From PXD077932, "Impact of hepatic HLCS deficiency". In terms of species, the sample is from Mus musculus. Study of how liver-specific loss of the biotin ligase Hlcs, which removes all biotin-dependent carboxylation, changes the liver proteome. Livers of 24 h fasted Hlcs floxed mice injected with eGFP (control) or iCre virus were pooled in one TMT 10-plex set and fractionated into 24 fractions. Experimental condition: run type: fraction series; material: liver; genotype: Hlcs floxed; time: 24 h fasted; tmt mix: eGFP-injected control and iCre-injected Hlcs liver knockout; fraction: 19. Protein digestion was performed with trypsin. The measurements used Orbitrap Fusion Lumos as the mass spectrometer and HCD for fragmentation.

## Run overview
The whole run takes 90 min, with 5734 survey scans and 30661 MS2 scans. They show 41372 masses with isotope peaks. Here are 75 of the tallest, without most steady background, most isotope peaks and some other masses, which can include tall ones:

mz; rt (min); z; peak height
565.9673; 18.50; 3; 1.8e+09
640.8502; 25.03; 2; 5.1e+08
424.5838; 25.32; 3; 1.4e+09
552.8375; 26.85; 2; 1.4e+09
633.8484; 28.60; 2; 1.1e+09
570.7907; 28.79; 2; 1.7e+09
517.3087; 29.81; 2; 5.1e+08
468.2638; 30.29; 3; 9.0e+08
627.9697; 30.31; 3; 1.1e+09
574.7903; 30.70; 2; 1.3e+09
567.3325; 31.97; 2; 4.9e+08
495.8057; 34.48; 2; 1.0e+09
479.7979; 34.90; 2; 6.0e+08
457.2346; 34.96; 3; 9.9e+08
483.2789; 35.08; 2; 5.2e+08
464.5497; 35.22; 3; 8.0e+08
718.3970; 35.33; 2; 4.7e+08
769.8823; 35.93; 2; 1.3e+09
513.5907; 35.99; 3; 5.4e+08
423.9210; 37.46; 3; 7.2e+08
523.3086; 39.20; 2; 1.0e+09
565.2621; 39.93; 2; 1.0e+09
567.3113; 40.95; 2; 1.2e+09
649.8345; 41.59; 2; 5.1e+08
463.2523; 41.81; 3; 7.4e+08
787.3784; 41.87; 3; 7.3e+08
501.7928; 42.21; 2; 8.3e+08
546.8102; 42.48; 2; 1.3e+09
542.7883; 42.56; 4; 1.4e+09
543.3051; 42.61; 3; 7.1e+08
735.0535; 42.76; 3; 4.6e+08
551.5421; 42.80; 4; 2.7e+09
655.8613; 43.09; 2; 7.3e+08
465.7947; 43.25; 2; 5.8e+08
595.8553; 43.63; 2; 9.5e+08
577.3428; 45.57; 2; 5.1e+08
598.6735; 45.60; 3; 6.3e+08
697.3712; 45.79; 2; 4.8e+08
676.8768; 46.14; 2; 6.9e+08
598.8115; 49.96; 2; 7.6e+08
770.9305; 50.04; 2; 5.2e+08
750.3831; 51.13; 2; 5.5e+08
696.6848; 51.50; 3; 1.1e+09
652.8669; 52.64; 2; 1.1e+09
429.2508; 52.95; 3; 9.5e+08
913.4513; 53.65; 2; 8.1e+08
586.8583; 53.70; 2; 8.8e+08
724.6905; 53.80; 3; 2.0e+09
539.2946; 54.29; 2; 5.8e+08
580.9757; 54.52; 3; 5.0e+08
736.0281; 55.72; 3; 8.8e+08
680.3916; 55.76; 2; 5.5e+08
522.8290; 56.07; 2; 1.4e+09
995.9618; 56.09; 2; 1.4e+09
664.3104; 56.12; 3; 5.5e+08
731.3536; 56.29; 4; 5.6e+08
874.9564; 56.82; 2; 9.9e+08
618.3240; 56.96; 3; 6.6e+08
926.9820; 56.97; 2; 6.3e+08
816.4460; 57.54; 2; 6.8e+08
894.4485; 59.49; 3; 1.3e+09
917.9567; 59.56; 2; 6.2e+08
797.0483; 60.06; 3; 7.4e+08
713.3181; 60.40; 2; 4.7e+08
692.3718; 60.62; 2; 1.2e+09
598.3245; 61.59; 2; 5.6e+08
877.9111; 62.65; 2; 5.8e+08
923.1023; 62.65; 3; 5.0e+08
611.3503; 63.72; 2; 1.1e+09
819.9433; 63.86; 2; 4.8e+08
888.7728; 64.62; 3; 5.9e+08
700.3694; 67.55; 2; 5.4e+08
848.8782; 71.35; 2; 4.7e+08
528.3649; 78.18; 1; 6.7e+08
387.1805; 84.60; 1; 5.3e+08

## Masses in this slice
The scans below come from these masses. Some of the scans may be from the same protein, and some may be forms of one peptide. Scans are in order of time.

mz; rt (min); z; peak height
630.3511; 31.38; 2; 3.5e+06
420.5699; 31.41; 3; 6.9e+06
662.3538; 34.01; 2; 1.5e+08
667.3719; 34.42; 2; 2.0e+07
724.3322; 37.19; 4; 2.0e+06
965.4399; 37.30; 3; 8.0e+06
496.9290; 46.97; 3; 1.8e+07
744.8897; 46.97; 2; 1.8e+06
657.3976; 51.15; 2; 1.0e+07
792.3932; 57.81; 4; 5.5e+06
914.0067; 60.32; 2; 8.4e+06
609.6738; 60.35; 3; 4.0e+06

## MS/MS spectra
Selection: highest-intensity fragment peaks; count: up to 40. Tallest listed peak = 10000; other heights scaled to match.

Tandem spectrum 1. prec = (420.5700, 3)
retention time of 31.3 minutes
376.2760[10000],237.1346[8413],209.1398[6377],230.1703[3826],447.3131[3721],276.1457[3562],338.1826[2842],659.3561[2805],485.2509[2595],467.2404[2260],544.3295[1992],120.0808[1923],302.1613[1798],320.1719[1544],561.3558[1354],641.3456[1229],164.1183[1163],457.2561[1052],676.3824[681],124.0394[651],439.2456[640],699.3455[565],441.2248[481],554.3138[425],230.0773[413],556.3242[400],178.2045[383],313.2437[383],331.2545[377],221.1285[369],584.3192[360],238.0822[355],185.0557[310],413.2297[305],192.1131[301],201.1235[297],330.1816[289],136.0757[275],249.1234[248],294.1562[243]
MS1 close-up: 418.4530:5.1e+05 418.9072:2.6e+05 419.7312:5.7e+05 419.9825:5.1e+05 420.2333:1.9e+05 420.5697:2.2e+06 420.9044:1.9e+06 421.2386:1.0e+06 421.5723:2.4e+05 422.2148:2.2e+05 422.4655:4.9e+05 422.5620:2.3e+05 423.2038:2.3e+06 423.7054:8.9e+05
Candidate peptides:
* HVTFVDNAK(+229.16) - 99%
Assigned peaks:
- 120.0808: immonium F
- 201.1235: int. VT
- 209.1398: a2
- 221.1285: int. TF-CO
- 230.0773: int. DN
- 230.1703: tag ion
- 237.1346: b2
- 249.1234: int. TF
- 320.1719: b3-H2O
- 330.1816: y4-NH3++
- 338.1826: b3
- 376.2760: y1
- 447.3131: y2
- 457.2561: a4
- 467.2404: b4-H2O
- 485.2509: b4
- 544.3295: y3-NH3
- 556.3242: a5
- 561.3558: y3
- 584.3192: b5
- 659.3561: y4-NH3
- 676.3824: y4
- 699.3455: b6

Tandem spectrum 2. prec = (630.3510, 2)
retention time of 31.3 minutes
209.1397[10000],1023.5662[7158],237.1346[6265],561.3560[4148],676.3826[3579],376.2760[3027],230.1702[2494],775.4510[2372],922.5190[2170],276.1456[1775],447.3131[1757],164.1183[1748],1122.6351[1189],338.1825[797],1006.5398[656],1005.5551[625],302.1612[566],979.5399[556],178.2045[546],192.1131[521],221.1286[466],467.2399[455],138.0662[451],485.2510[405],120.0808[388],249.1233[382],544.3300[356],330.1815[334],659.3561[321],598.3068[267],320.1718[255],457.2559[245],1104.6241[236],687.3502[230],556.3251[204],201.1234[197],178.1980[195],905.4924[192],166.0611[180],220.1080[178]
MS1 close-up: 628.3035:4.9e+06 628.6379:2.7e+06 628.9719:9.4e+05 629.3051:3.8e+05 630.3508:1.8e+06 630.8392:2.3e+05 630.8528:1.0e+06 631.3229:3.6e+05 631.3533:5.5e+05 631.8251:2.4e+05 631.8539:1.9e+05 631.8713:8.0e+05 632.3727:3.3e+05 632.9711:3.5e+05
The same neutral mass as scan 1, in a different charge state and at about the same time. Shared peaks include scan 1's b2, b3, b4, y1, y2, y3 and y4.
Candidate peptides:
* HVTFVDNAK(+229.16) - 99%
Assigned peaks:
- 120.0808: immonium F
- 201.1234: int. VT
- 209.1397: a2
- 221.1286: int. TF-CO
- 230.1702: tag ion
- 237.1346: b2
- 249.1233: int. TF
- 320.1718: b3-H2O
- 330.1815: y4-NH3++
- 338.1825: b3
- 376.2760: y1
- 447.3131: y2
- 457.2559: a4
- 467.2399: b4-H2O
- 485.2510: b4
- 544.3300: y3-NH3
- 561.3560: y3
- 659.3561: y4-NH3
- 676.3826: y4
- 775.4510: y5
- 905.4924: y6-NH3
- 922.5190: y6
- 1005.5551: y7-H2O
- 1006.5398: y7-NH3
- 1023.5662: y7
- 1104.6241: y8-H2O
- 1122.6351: y8

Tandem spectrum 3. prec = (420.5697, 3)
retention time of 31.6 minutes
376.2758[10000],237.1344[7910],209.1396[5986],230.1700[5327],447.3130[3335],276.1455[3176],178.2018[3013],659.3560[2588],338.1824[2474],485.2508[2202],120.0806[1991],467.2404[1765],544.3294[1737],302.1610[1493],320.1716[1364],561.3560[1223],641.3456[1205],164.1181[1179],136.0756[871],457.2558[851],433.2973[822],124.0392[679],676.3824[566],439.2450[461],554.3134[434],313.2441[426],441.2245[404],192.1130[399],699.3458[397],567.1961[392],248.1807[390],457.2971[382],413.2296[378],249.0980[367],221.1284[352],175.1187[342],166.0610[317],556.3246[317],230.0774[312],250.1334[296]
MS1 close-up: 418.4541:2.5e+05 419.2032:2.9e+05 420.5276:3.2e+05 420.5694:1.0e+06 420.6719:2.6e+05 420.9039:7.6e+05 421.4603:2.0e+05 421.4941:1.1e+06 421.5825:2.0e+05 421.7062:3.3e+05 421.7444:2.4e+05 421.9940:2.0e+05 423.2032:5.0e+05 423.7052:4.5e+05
The same neutral mass as scan 2, in a different charge state and at about the same time. The peaks in common include that scan's b2, b3, b4, y1, y2, y3 and y4.
Candidate peptides:
* HVTFVDNAK(+229.16) - 99%
Assigned peaks:
- 120.0806: immonium F
- 209.1396: a2
- 230.0774: int. DN
- 230.1700: tag ion
- 237.1344: b2
- 320.1716: b3-H2O
- 338.1824: b3
- 376.2758: y1
- 447.3130: y2
- 457.2558: a4
- 467.2404: b4-H2O
- 485.2508: b4
- 544.3294: y3-NH3
- 561.3560: y3
- 659.3560: y4-NH3
- 676.3824: y4
- 699.3458: b6

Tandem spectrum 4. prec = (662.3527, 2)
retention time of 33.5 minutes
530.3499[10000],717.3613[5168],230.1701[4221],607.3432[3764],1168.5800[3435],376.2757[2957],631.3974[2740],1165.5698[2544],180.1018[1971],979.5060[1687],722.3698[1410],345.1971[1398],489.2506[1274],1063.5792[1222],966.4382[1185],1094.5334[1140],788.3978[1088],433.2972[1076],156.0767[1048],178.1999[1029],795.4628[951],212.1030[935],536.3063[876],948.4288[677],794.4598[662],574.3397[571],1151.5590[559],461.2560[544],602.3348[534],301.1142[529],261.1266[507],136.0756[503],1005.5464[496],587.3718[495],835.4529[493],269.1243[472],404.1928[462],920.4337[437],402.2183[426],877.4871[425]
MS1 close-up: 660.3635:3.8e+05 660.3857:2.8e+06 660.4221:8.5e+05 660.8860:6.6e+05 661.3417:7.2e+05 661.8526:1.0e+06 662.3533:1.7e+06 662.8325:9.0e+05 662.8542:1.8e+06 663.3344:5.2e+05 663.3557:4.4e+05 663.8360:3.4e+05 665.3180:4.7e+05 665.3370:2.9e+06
Candidate peptides:
* (+229.16)-DGSIDAC(+57.02)K(+229.16) - 99%
Assigned peaks:
- 230.1701: tag ion
- 345.1971: b1
- 376.2757: y1
- 402.2183: b2
- 461.2560: a3
- 489.2506: b3
- 536.3063: y2
- 574.3397: a4
- 602.3348: b4
- 607.3432: y3
- 717.3613: b5
- 722.3698: y4
- 788.3978: b6
- 835.4529: y5
- 920.4337: a7
- 948.4288: b7
- 979.5060: y7

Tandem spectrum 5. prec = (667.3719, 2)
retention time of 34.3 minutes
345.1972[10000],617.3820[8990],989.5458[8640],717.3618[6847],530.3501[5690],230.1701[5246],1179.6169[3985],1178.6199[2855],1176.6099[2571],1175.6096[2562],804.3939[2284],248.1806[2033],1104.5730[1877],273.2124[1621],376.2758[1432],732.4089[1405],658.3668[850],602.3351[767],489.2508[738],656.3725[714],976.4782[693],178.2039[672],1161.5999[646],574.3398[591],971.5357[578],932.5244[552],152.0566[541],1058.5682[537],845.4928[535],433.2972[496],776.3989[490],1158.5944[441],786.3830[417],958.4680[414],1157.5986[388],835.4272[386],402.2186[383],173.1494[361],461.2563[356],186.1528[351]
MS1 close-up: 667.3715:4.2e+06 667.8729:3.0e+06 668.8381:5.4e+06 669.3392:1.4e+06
Candidate peptides:
* (+229.16)-N(+0.98)GSLDSPGK(+229.16) - 99%
Assigned peaks:
- 230.1701: tag ion
- 345.1972: b1
- 376.2758: y1
- 402.2186: b2
- 433.2972: y2
- 461.2563: a3
- 489.2508: b3
- 530.3501: y3
- 574.3398: a4
- 602.3351: b4
- 617.3820: y4
- 658.3668: p-H2O++
- 717.3618: b5
- 732.4089: y5
- 776.3989: a6
- 786.3830: b6-H2O
- 804.3939: b6
- 845.4928: y6
- 932.5244: y7
- 958.4680: b8
- 971.5357: y8-H2O
- 989.5458: y8

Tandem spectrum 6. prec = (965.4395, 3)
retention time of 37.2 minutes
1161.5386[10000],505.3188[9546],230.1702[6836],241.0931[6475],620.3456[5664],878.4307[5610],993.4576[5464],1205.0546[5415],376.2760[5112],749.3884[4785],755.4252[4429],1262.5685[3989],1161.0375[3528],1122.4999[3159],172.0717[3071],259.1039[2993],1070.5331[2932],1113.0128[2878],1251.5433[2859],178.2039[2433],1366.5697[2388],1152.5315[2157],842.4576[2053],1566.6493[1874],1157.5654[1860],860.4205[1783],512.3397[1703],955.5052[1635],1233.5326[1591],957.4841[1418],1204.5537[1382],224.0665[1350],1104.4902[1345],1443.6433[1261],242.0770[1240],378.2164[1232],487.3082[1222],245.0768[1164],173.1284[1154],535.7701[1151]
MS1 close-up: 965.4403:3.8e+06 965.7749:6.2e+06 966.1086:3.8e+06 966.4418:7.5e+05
Candidate peptides:
* NGSLDSPGK(+229.16)QDAEDEEDEEDEK(+229.16) - 99%
Assigned peaks:
- 172.0717: b2
- 230.1702: tag ion
- 241.0931: b3-H2O
- 242.0770: b3-NH3
- 245.0768: int. ED
- 259.1039: b3
- 376.2760: y1
- 487.3082: y2-H2O
- 505.3188: y2
- 512.3397: int. PGK(+229.16)
- 620.3456: y3
- 749.3884: y4
- 755.4252: int. PGK(+229.16)QD
- 860.4205: y5-H2O
- 878.4307: y5
- 993.4576: y6
- 1104.4902: y7-H2O
- 1122.4999: y7
- 1152.5315: y16-NH3++
- 1161.0375: y16++
- 1204.5537: y17++
- 1233.5326: y8-H2O
- 1251.5433: y8
- 1366.5697: y9
- 1566.6493: y11

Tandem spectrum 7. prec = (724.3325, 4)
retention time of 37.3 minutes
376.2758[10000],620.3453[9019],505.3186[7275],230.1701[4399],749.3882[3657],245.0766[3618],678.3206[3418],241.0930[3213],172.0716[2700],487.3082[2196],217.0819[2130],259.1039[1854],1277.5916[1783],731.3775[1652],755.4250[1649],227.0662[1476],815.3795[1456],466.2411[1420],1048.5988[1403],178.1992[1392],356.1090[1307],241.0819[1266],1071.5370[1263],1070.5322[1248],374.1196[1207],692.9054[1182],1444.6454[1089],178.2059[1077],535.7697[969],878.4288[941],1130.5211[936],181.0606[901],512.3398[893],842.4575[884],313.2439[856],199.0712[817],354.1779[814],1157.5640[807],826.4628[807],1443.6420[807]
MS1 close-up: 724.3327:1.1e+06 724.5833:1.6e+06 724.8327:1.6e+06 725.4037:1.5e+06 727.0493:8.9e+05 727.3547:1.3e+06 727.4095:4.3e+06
Same neutral mass as scan 6, in a different charge state and at about the same time. Shared peaks include scan 6's b2, b3, y1, y2, y3, y4 and y5.
Candidate peptides:
* NGSLDSPGK(+229.16)QDAEDEEDEEDEK(+229.16) - 90%
Assigned peaks:
- 172.0716: b2
- 217.0819: int. ED-CO
- 227.0662: int. ED-H2O
- 230.1701: tag ion
- 241.0930: b3-H2O
- 245.0766: int. ED
- 259.1039: b3
- 354.1779: b4-H2O
- 356.1090: int. EDE-H2O
- 374.1196: int. EDE
- 376.2758: y1
- 487.3082: y2-H2O
- 505.3186: y2
- 512.3398: int. PGK(+229.16)
- 620.3453: y3
- 731.3775: y4-H2O
- 749.3882: y4
- 755.4250: int. PGK(+229.16)QD
- 826.4628: int. PGK(+229.16)QDA
- 878.4288: y5

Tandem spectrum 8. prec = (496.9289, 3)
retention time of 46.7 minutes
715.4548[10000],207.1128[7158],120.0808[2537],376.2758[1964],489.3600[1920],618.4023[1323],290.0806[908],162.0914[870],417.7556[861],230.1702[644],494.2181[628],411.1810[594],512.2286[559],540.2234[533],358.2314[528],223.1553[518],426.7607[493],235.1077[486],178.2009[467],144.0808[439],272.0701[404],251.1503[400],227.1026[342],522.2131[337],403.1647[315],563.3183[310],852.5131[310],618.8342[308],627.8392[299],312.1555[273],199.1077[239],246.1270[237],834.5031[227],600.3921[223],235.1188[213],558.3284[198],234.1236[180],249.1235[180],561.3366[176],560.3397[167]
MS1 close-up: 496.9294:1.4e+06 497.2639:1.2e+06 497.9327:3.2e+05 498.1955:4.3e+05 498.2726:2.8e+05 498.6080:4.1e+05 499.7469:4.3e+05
Candidate peptides:
* SFEC(+57.02)LHPEIK(+229.16) - 99%
Assigned peaks:
- 120.0808: immonium F
- 199.1077: int. PE-CO
- 207.1128: a2
- 223.1553: int. LH-CO
- 227.1026: int. PE
- 230.1702: tag ion
- 235.1077: b2
- 235.1188: int. HP
- 251.1503: int. LH
- 272.0701: int. EC(+57.02)-H2O
- 290.0806: int. EC(+57.02)
- 358.2314: y4++
- 376.2758: y1
- 403.1647: int. EC(+57.02)L
- 411.1810: int. C(+57.02)LH
- 417.7556: y5-H2O++
- 426.7607: y5++
- 489.3600: y2
- 540.2234: int. EC(+57.02)LH
- 563.3183: y7++
- 600.3921: y3-H2O
- 618.4023: y3
- 618.8342: y8-H2O++
- 627.8392: y8++
- 715.4548: y4
- 834.5031: y5-H2O
- 852.5131: y5

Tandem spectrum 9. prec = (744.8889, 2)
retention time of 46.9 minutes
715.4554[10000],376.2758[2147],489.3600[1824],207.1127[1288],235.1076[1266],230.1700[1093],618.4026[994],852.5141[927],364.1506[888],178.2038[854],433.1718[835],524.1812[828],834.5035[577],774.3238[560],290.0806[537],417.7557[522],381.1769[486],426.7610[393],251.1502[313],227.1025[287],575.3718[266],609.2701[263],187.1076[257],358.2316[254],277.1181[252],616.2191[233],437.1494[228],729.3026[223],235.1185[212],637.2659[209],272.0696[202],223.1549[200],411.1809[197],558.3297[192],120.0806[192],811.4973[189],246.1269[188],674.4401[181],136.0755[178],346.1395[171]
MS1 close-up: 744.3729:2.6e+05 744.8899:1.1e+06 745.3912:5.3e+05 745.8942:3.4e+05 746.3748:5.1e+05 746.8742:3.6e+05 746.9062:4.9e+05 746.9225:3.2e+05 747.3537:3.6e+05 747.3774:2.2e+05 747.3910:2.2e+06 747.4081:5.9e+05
Same neutral mass as scan 8, at another charge and at about the same time. The peaks in common include that scan's b2, y1, y2, y3, y4, y5 and y5++.
Candidate peptides:
* SFEC(+57.02)LHPEIK(+229.16) - 99%
Assigned peaks:
- 120.0806: immonium F
- 207.1127: a2
- 223.1549: int. LH-CO
- 227.1025: int. PE
- 230.1700: tag ion
- 235.1076: b2
- 235.1185: int. HP
- 251.1502: int. LH
- 272.0696: int. EC(+57.02)-H2O
- 277.1181: int. FE
- 290.0806: int. EC(+57.02)
- 346.1395: b3-H2O
- 364.1506: b3
- 376.2758: y1
- 411.1809: int. C(+57.02)LH
- 417.7557: y5-H2O++
- 426.7610: y5++
- 437.1494: int. FEC(+57.02)
- 489.3600: y2
- 524.1812: b4
- 609.2701: a5
- 618.4026: y3
- 637.2659: b5
- 715.4554: y4
- 774.3238: b6
- 834.5035: y5-H2O
- 852.5141: y5

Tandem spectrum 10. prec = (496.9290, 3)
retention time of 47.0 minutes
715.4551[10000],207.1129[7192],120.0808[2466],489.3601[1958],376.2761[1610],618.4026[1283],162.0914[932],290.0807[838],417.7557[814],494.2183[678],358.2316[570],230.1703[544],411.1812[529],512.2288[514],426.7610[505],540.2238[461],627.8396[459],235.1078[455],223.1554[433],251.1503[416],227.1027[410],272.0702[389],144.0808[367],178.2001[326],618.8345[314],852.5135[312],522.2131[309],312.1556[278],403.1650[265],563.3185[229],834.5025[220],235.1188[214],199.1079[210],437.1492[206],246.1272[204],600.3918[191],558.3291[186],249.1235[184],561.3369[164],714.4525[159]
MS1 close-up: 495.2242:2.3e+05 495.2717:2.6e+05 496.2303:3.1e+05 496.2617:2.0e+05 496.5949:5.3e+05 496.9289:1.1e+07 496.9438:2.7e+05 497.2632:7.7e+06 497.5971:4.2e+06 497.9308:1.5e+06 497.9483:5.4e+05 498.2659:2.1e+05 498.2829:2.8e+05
Same precursor as scan 8 and at about the same time. Shared peaks include scan 8's y2, y3, y4, y4++, y5, y5++, y7++ and y8++.
Candidate peptides:
* SFEC(+57.02)LHPEIK(+229.16) - 99%
Assigned peaks:
- 120.0808: immonium F
- 199.1079: int. PE-CO
- 207.1129: a2
- 223.1554: int. LH-CO
- 227.1027: int. PE
- 230.1703: tag ion
- 235.1078: b2
- 235.1188: int. HP
- 251.1503: int. LH
- 272.0702: int. EC(+57.02)-H2O
- 290.0807: int. EC(+57.02)
- 358.2316: y4++
- 376.2761: y1
- 403.1650: int. EC(+57.02)L
- 411.1812: int. C(+57.02)LH
- 417.7557: y5-H2O++
- 426.7610: y5++
- 437.1492: int. FEC(+57.02)
- 489.3601: y2
- 540.2238: int. EC(+57.02)LH
- 563.3185: y7++
- 600.3918: y3-H2O
- 618.4026: y3
- 618.8345: y8-H2O++
- 627.8396: y8++
- 715.4551: y4
- 834.5025: y5-H2O
- 852.5135: y5

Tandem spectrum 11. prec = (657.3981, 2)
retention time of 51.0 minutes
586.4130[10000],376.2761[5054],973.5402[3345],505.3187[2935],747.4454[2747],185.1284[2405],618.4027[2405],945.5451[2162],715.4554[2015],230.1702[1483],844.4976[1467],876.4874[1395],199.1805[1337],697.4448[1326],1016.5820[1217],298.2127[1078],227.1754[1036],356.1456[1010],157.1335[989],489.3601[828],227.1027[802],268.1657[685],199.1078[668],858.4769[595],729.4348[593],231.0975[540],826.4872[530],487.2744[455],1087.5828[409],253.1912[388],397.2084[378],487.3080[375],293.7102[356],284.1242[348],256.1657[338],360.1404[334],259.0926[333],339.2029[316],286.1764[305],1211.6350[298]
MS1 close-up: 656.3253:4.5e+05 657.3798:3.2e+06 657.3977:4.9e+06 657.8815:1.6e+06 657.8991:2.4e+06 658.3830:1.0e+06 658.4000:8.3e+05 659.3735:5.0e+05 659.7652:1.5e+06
Candidate peptides:
* LALATEEPIK(+229.16) - 99%
Assigned peaks:
- 157.1335: a2
- 185.1284: b2
- 199.1078: int. EP-CO
- 227.1027: int. EP
- 230.1702: tag ion
- 231.0975: int. TE
- 256.1657: int. ALA
- 259.0926: int. EE
- 268.1657: int. LAT-H2O
- 286.1764: int. LAT
- 298.2127: b3
- 356.1456: int. EEP
- 360.1404: int. TEE
- 376.2761: y1
- 489.3601: y2
- 586.4130: y3
- 697.4448: y4-H2O
- 715.4554: y4
- 826.4872: y5-H2O
- 844.4976: y5
- 945.5451: y6
- 1016.5820: y7

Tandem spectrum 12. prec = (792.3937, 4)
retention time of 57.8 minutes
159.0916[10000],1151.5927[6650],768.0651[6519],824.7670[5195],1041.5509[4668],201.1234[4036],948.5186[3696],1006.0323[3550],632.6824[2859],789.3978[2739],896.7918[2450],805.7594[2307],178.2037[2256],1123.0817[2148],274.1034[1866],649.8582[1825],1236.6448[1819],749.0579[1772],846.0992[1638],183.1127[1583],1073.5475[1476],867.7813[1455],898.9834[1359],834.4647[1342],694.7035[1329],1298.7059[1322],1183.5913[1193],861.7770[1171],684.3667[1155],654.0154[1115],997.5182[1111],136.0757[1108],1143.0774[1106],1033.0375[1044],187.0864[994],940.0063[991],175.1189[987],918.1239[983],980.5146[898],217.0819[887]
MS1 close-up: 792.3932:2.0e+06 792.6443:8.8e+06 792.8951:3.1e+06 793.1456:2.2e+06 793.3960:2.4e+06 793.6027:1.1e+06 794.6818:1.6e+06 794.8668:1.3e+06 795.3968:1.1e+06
Candidate peptides:
* EVWSEGLGYADVENRVPC(+57.02)K(+229.16)PETVM(+15.99)R - 45%
Assigned peaks:
- 136.0757: immonium Y
- 159.0916: immonium W
- 175.1189: y1
- 201.1234: a2
- 274.1034: int. SEG
- 654.0154: y14+++
- 684.3667: y6-CH4SO
- 789.3978: y18+++
- 846.0992: y20+++
- 918.1239: y22+++
- 948.5186: y14-CH4SO++
- 980.5146: y14++
- 1041.5509: y16-CH4SO++
- 1073.5475: y16++
- 1151.5927: y18-CH4SO++
- 1183.5913: y18++
- 1298.7059: y9-CH4SO

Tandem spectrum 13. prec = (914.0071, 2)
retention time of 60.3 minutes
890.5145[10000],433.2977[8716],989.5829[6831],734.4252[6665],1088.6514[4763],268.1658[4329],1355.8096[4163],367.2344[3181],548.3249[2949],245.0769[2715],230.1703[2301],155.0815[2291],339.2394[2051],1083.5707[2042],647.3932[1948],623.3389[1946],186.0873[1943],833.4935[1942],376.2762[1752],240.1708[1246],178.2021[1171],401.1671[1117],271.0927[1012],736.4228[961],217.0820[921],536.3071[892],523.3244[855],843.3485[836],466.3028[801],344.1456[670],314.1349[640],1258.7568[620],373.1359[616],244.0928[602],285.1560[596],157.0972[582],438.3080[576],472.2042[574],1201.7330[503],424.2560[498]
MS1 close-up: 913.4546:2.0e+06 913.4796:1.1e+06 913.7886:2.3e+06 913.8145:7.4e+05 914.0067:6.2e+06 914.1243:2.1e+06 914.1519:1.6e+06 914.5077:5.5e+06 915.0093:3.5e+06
Candidate peptides:
* DEVGAPGIVVGVSVDGK(+229.16) - 99%
Assigned peaks:
- 155.0815: int. PG
- 157.0972: int. VG
- 217.0820: a2
- 230.1703: tag ion
- 245.0769: b2
- 268.1658: int. PGI
- 344.1456: b3
- 367.2344: int. PGIV
- 376.2762: y1
- 401.1671: b4
- 433.2977: y2
- 466.3028: int. PGIVV
- 472.2042: b5
- 523.3244: int. PGIVVG
- 548.3249: y3
- 647.3932: y4
- 734.4252: y5
- 833.4935: y6
- 890.5145: y7
- 989.5829: y8
- 1088.6514: y9
- 1201.7330: y10
- 1258.7568: y11
- 1355.8096: y12

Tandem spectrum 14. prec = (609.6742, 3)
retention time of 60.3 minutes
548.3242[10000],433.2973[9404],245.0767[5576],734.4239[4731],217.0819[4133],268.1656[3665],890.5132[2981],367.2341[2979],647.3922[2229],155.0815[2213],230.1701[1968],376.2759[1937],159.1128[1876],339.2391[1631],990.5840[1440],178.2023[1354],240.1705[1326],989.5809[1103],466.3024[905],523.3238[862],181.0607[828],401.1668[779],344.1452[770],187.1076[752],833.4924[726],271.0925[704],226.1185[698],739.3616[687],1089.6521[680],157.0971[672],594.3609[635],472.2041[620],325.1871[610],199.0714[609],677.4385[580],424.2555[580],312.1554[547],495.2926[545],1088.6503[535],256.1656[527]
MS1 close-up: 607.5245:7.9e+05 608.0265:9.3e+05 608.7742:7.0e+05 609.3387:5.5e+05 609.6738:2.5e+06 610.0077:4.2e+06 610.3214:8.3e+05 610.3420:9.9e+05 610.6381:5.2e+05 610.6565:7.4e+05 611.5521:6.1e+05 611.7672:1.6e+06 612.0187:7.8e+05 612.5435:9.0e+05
The same neutral mass as scan 13, at another charge and at about the same time. Recurring here: that scan's y2, y3, y4, y5, y6, y7, y8 and y9.
Candidate peptides:
* DEVGAPGIVVGVSVDGK(+229.16) - 99%
Assigned peaks:
- 155.0815: int. PG
- 157.0971: int. VG
- 159.1128: int. VS-CO
- 187.1076: int. VS
- 217.0819: a2
- 226.1185: int. GAP
- 230.1701: tag ion
- 245.0767: b2
- 256.1656: int. VVG
- 268.1656: int. PGI
- 325.1871: int. VGAP
- 344.1452: b3
- 367.2341: int. PGIV
- 376.2759: y1
- 401.1668: b4
- 433.2973: y2
- 466.3024: int. PGIVV
- 472.2041: b5
- 495.2926: y8++
- 523.3238: int. PGIVVG
- 548.3242: y3
- 647.3922: y4
- 734.4239: y5
- 739.3616: b8
- 833.4924: y6
- 890.5132: y7
- 989.5809: y8
- 1088.6503: y9
- 1089.6521: y9 isotope

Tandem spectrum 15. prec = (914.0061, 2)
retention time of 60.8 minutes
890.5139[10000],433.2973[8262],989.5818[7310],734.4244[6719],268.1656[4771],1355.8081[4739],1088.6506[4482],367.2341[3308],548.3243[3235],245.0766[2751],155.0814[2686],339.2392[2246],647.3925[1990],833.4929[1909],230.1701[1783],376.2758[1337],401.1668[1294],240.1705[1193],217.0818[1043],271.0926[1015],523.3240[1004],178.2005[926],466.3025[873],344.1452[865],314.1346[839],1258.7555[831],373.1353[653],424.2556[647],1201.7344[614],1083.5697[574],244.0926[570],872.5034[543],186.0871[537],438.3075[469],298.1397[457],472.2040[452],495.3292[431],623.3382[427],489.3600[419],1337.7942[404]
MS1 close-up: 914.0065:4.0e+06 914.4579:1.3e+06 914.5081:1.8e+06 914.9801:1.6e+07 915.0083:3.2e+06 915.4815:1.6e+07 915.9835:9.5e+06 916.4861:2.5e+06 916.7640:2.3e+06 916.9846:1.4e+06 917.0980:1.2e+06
Same precursor as scan 13. The peaks in common include scan 13's y5, y6, y7, y8, y9, y10, y11 and y12.
Candidate peptides:
* DEVGAPGIVVGVSVDGK(+229.16) - 99%
Assigned peaks:
- 155.0814: int. PG
- 217.0818: a2
- 230.1701: tag ion
- 245.0766: b2
- 268.1656: int. PGI
- 344.1452: b3
- 367.2341: int. PGIV
- 376.2758: y1
- 401.1668: b4
- 433.2973: y2
- 466.3025: int. PGIVV
- 472.2040: b5
- 523.3240: int. PGIVVG
- 548.3243: y3
- 647.3925: y4
- 734.4244: y5
- 833.4929: y6
- 872.5034: y7-H2O
- 890.5139: y7
- 989.5818: y8
- 1088.6506: y9
- 1201.7344: y10
- 1258.7555: y11
- 1337.7942: y12-H2O
- 1355.8081: y12

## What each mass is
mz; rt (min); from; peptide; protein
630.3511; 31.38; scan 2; HVTFVDNAK(+229.16); Atg7
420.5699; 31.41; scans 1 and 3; HVTFVDNAK(+229.16); Atg7
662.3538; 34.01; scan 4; (+229.16)-DGSIDAC(+57.02)K(+229.16); Cfi
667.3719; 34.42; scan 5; (+229.16)-N(+0.98)GSLDSPGK(+229.16); Nudc
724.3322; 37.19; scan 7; NGSLDSPGK(+229.16)QDAEDEEDEEDEK(+229.16); Nudc
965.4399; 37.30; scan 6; NGSLDSPGK(+229.16)QDAEDEEDEEDEK(+229.16); Nudc
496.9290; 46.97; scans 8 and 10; SFEC(+57.02)LHPEIK(+229.16); Cfi
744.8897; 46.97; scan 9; SFEC(+57.02)LHPEIK(+229.16); Cfi
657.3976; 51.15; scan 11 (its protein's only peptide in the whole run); LALATEEPIK(+229.16); Enpp3 (rests on one peptide)
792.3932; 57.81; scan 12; EVWSEGLGYADVENRVPC(+57.02)K(+229.16)PETVM(+15.99)R (only a guess); Lactb, if the peptide is right
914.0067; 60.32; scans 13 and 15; DEVGAPGIVVGVSVDGK(+229.16); Lactb
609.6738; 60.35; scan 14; DEVGAPGIVVGVSVDGK(+229.16); Lactb

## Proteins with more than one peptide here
- Scans 4, 8, 9 and 10: 2 peptides of Complement factor I (Cfi, Q61129). These scans cover residues 93-102 and 535-542 of its 603 residues.
- Scans 5, 6 and 7: 2 peptides of Nuclear migration protein nudC (Nudc, O35685). These scans cover residues 134-155 of its 332 residues.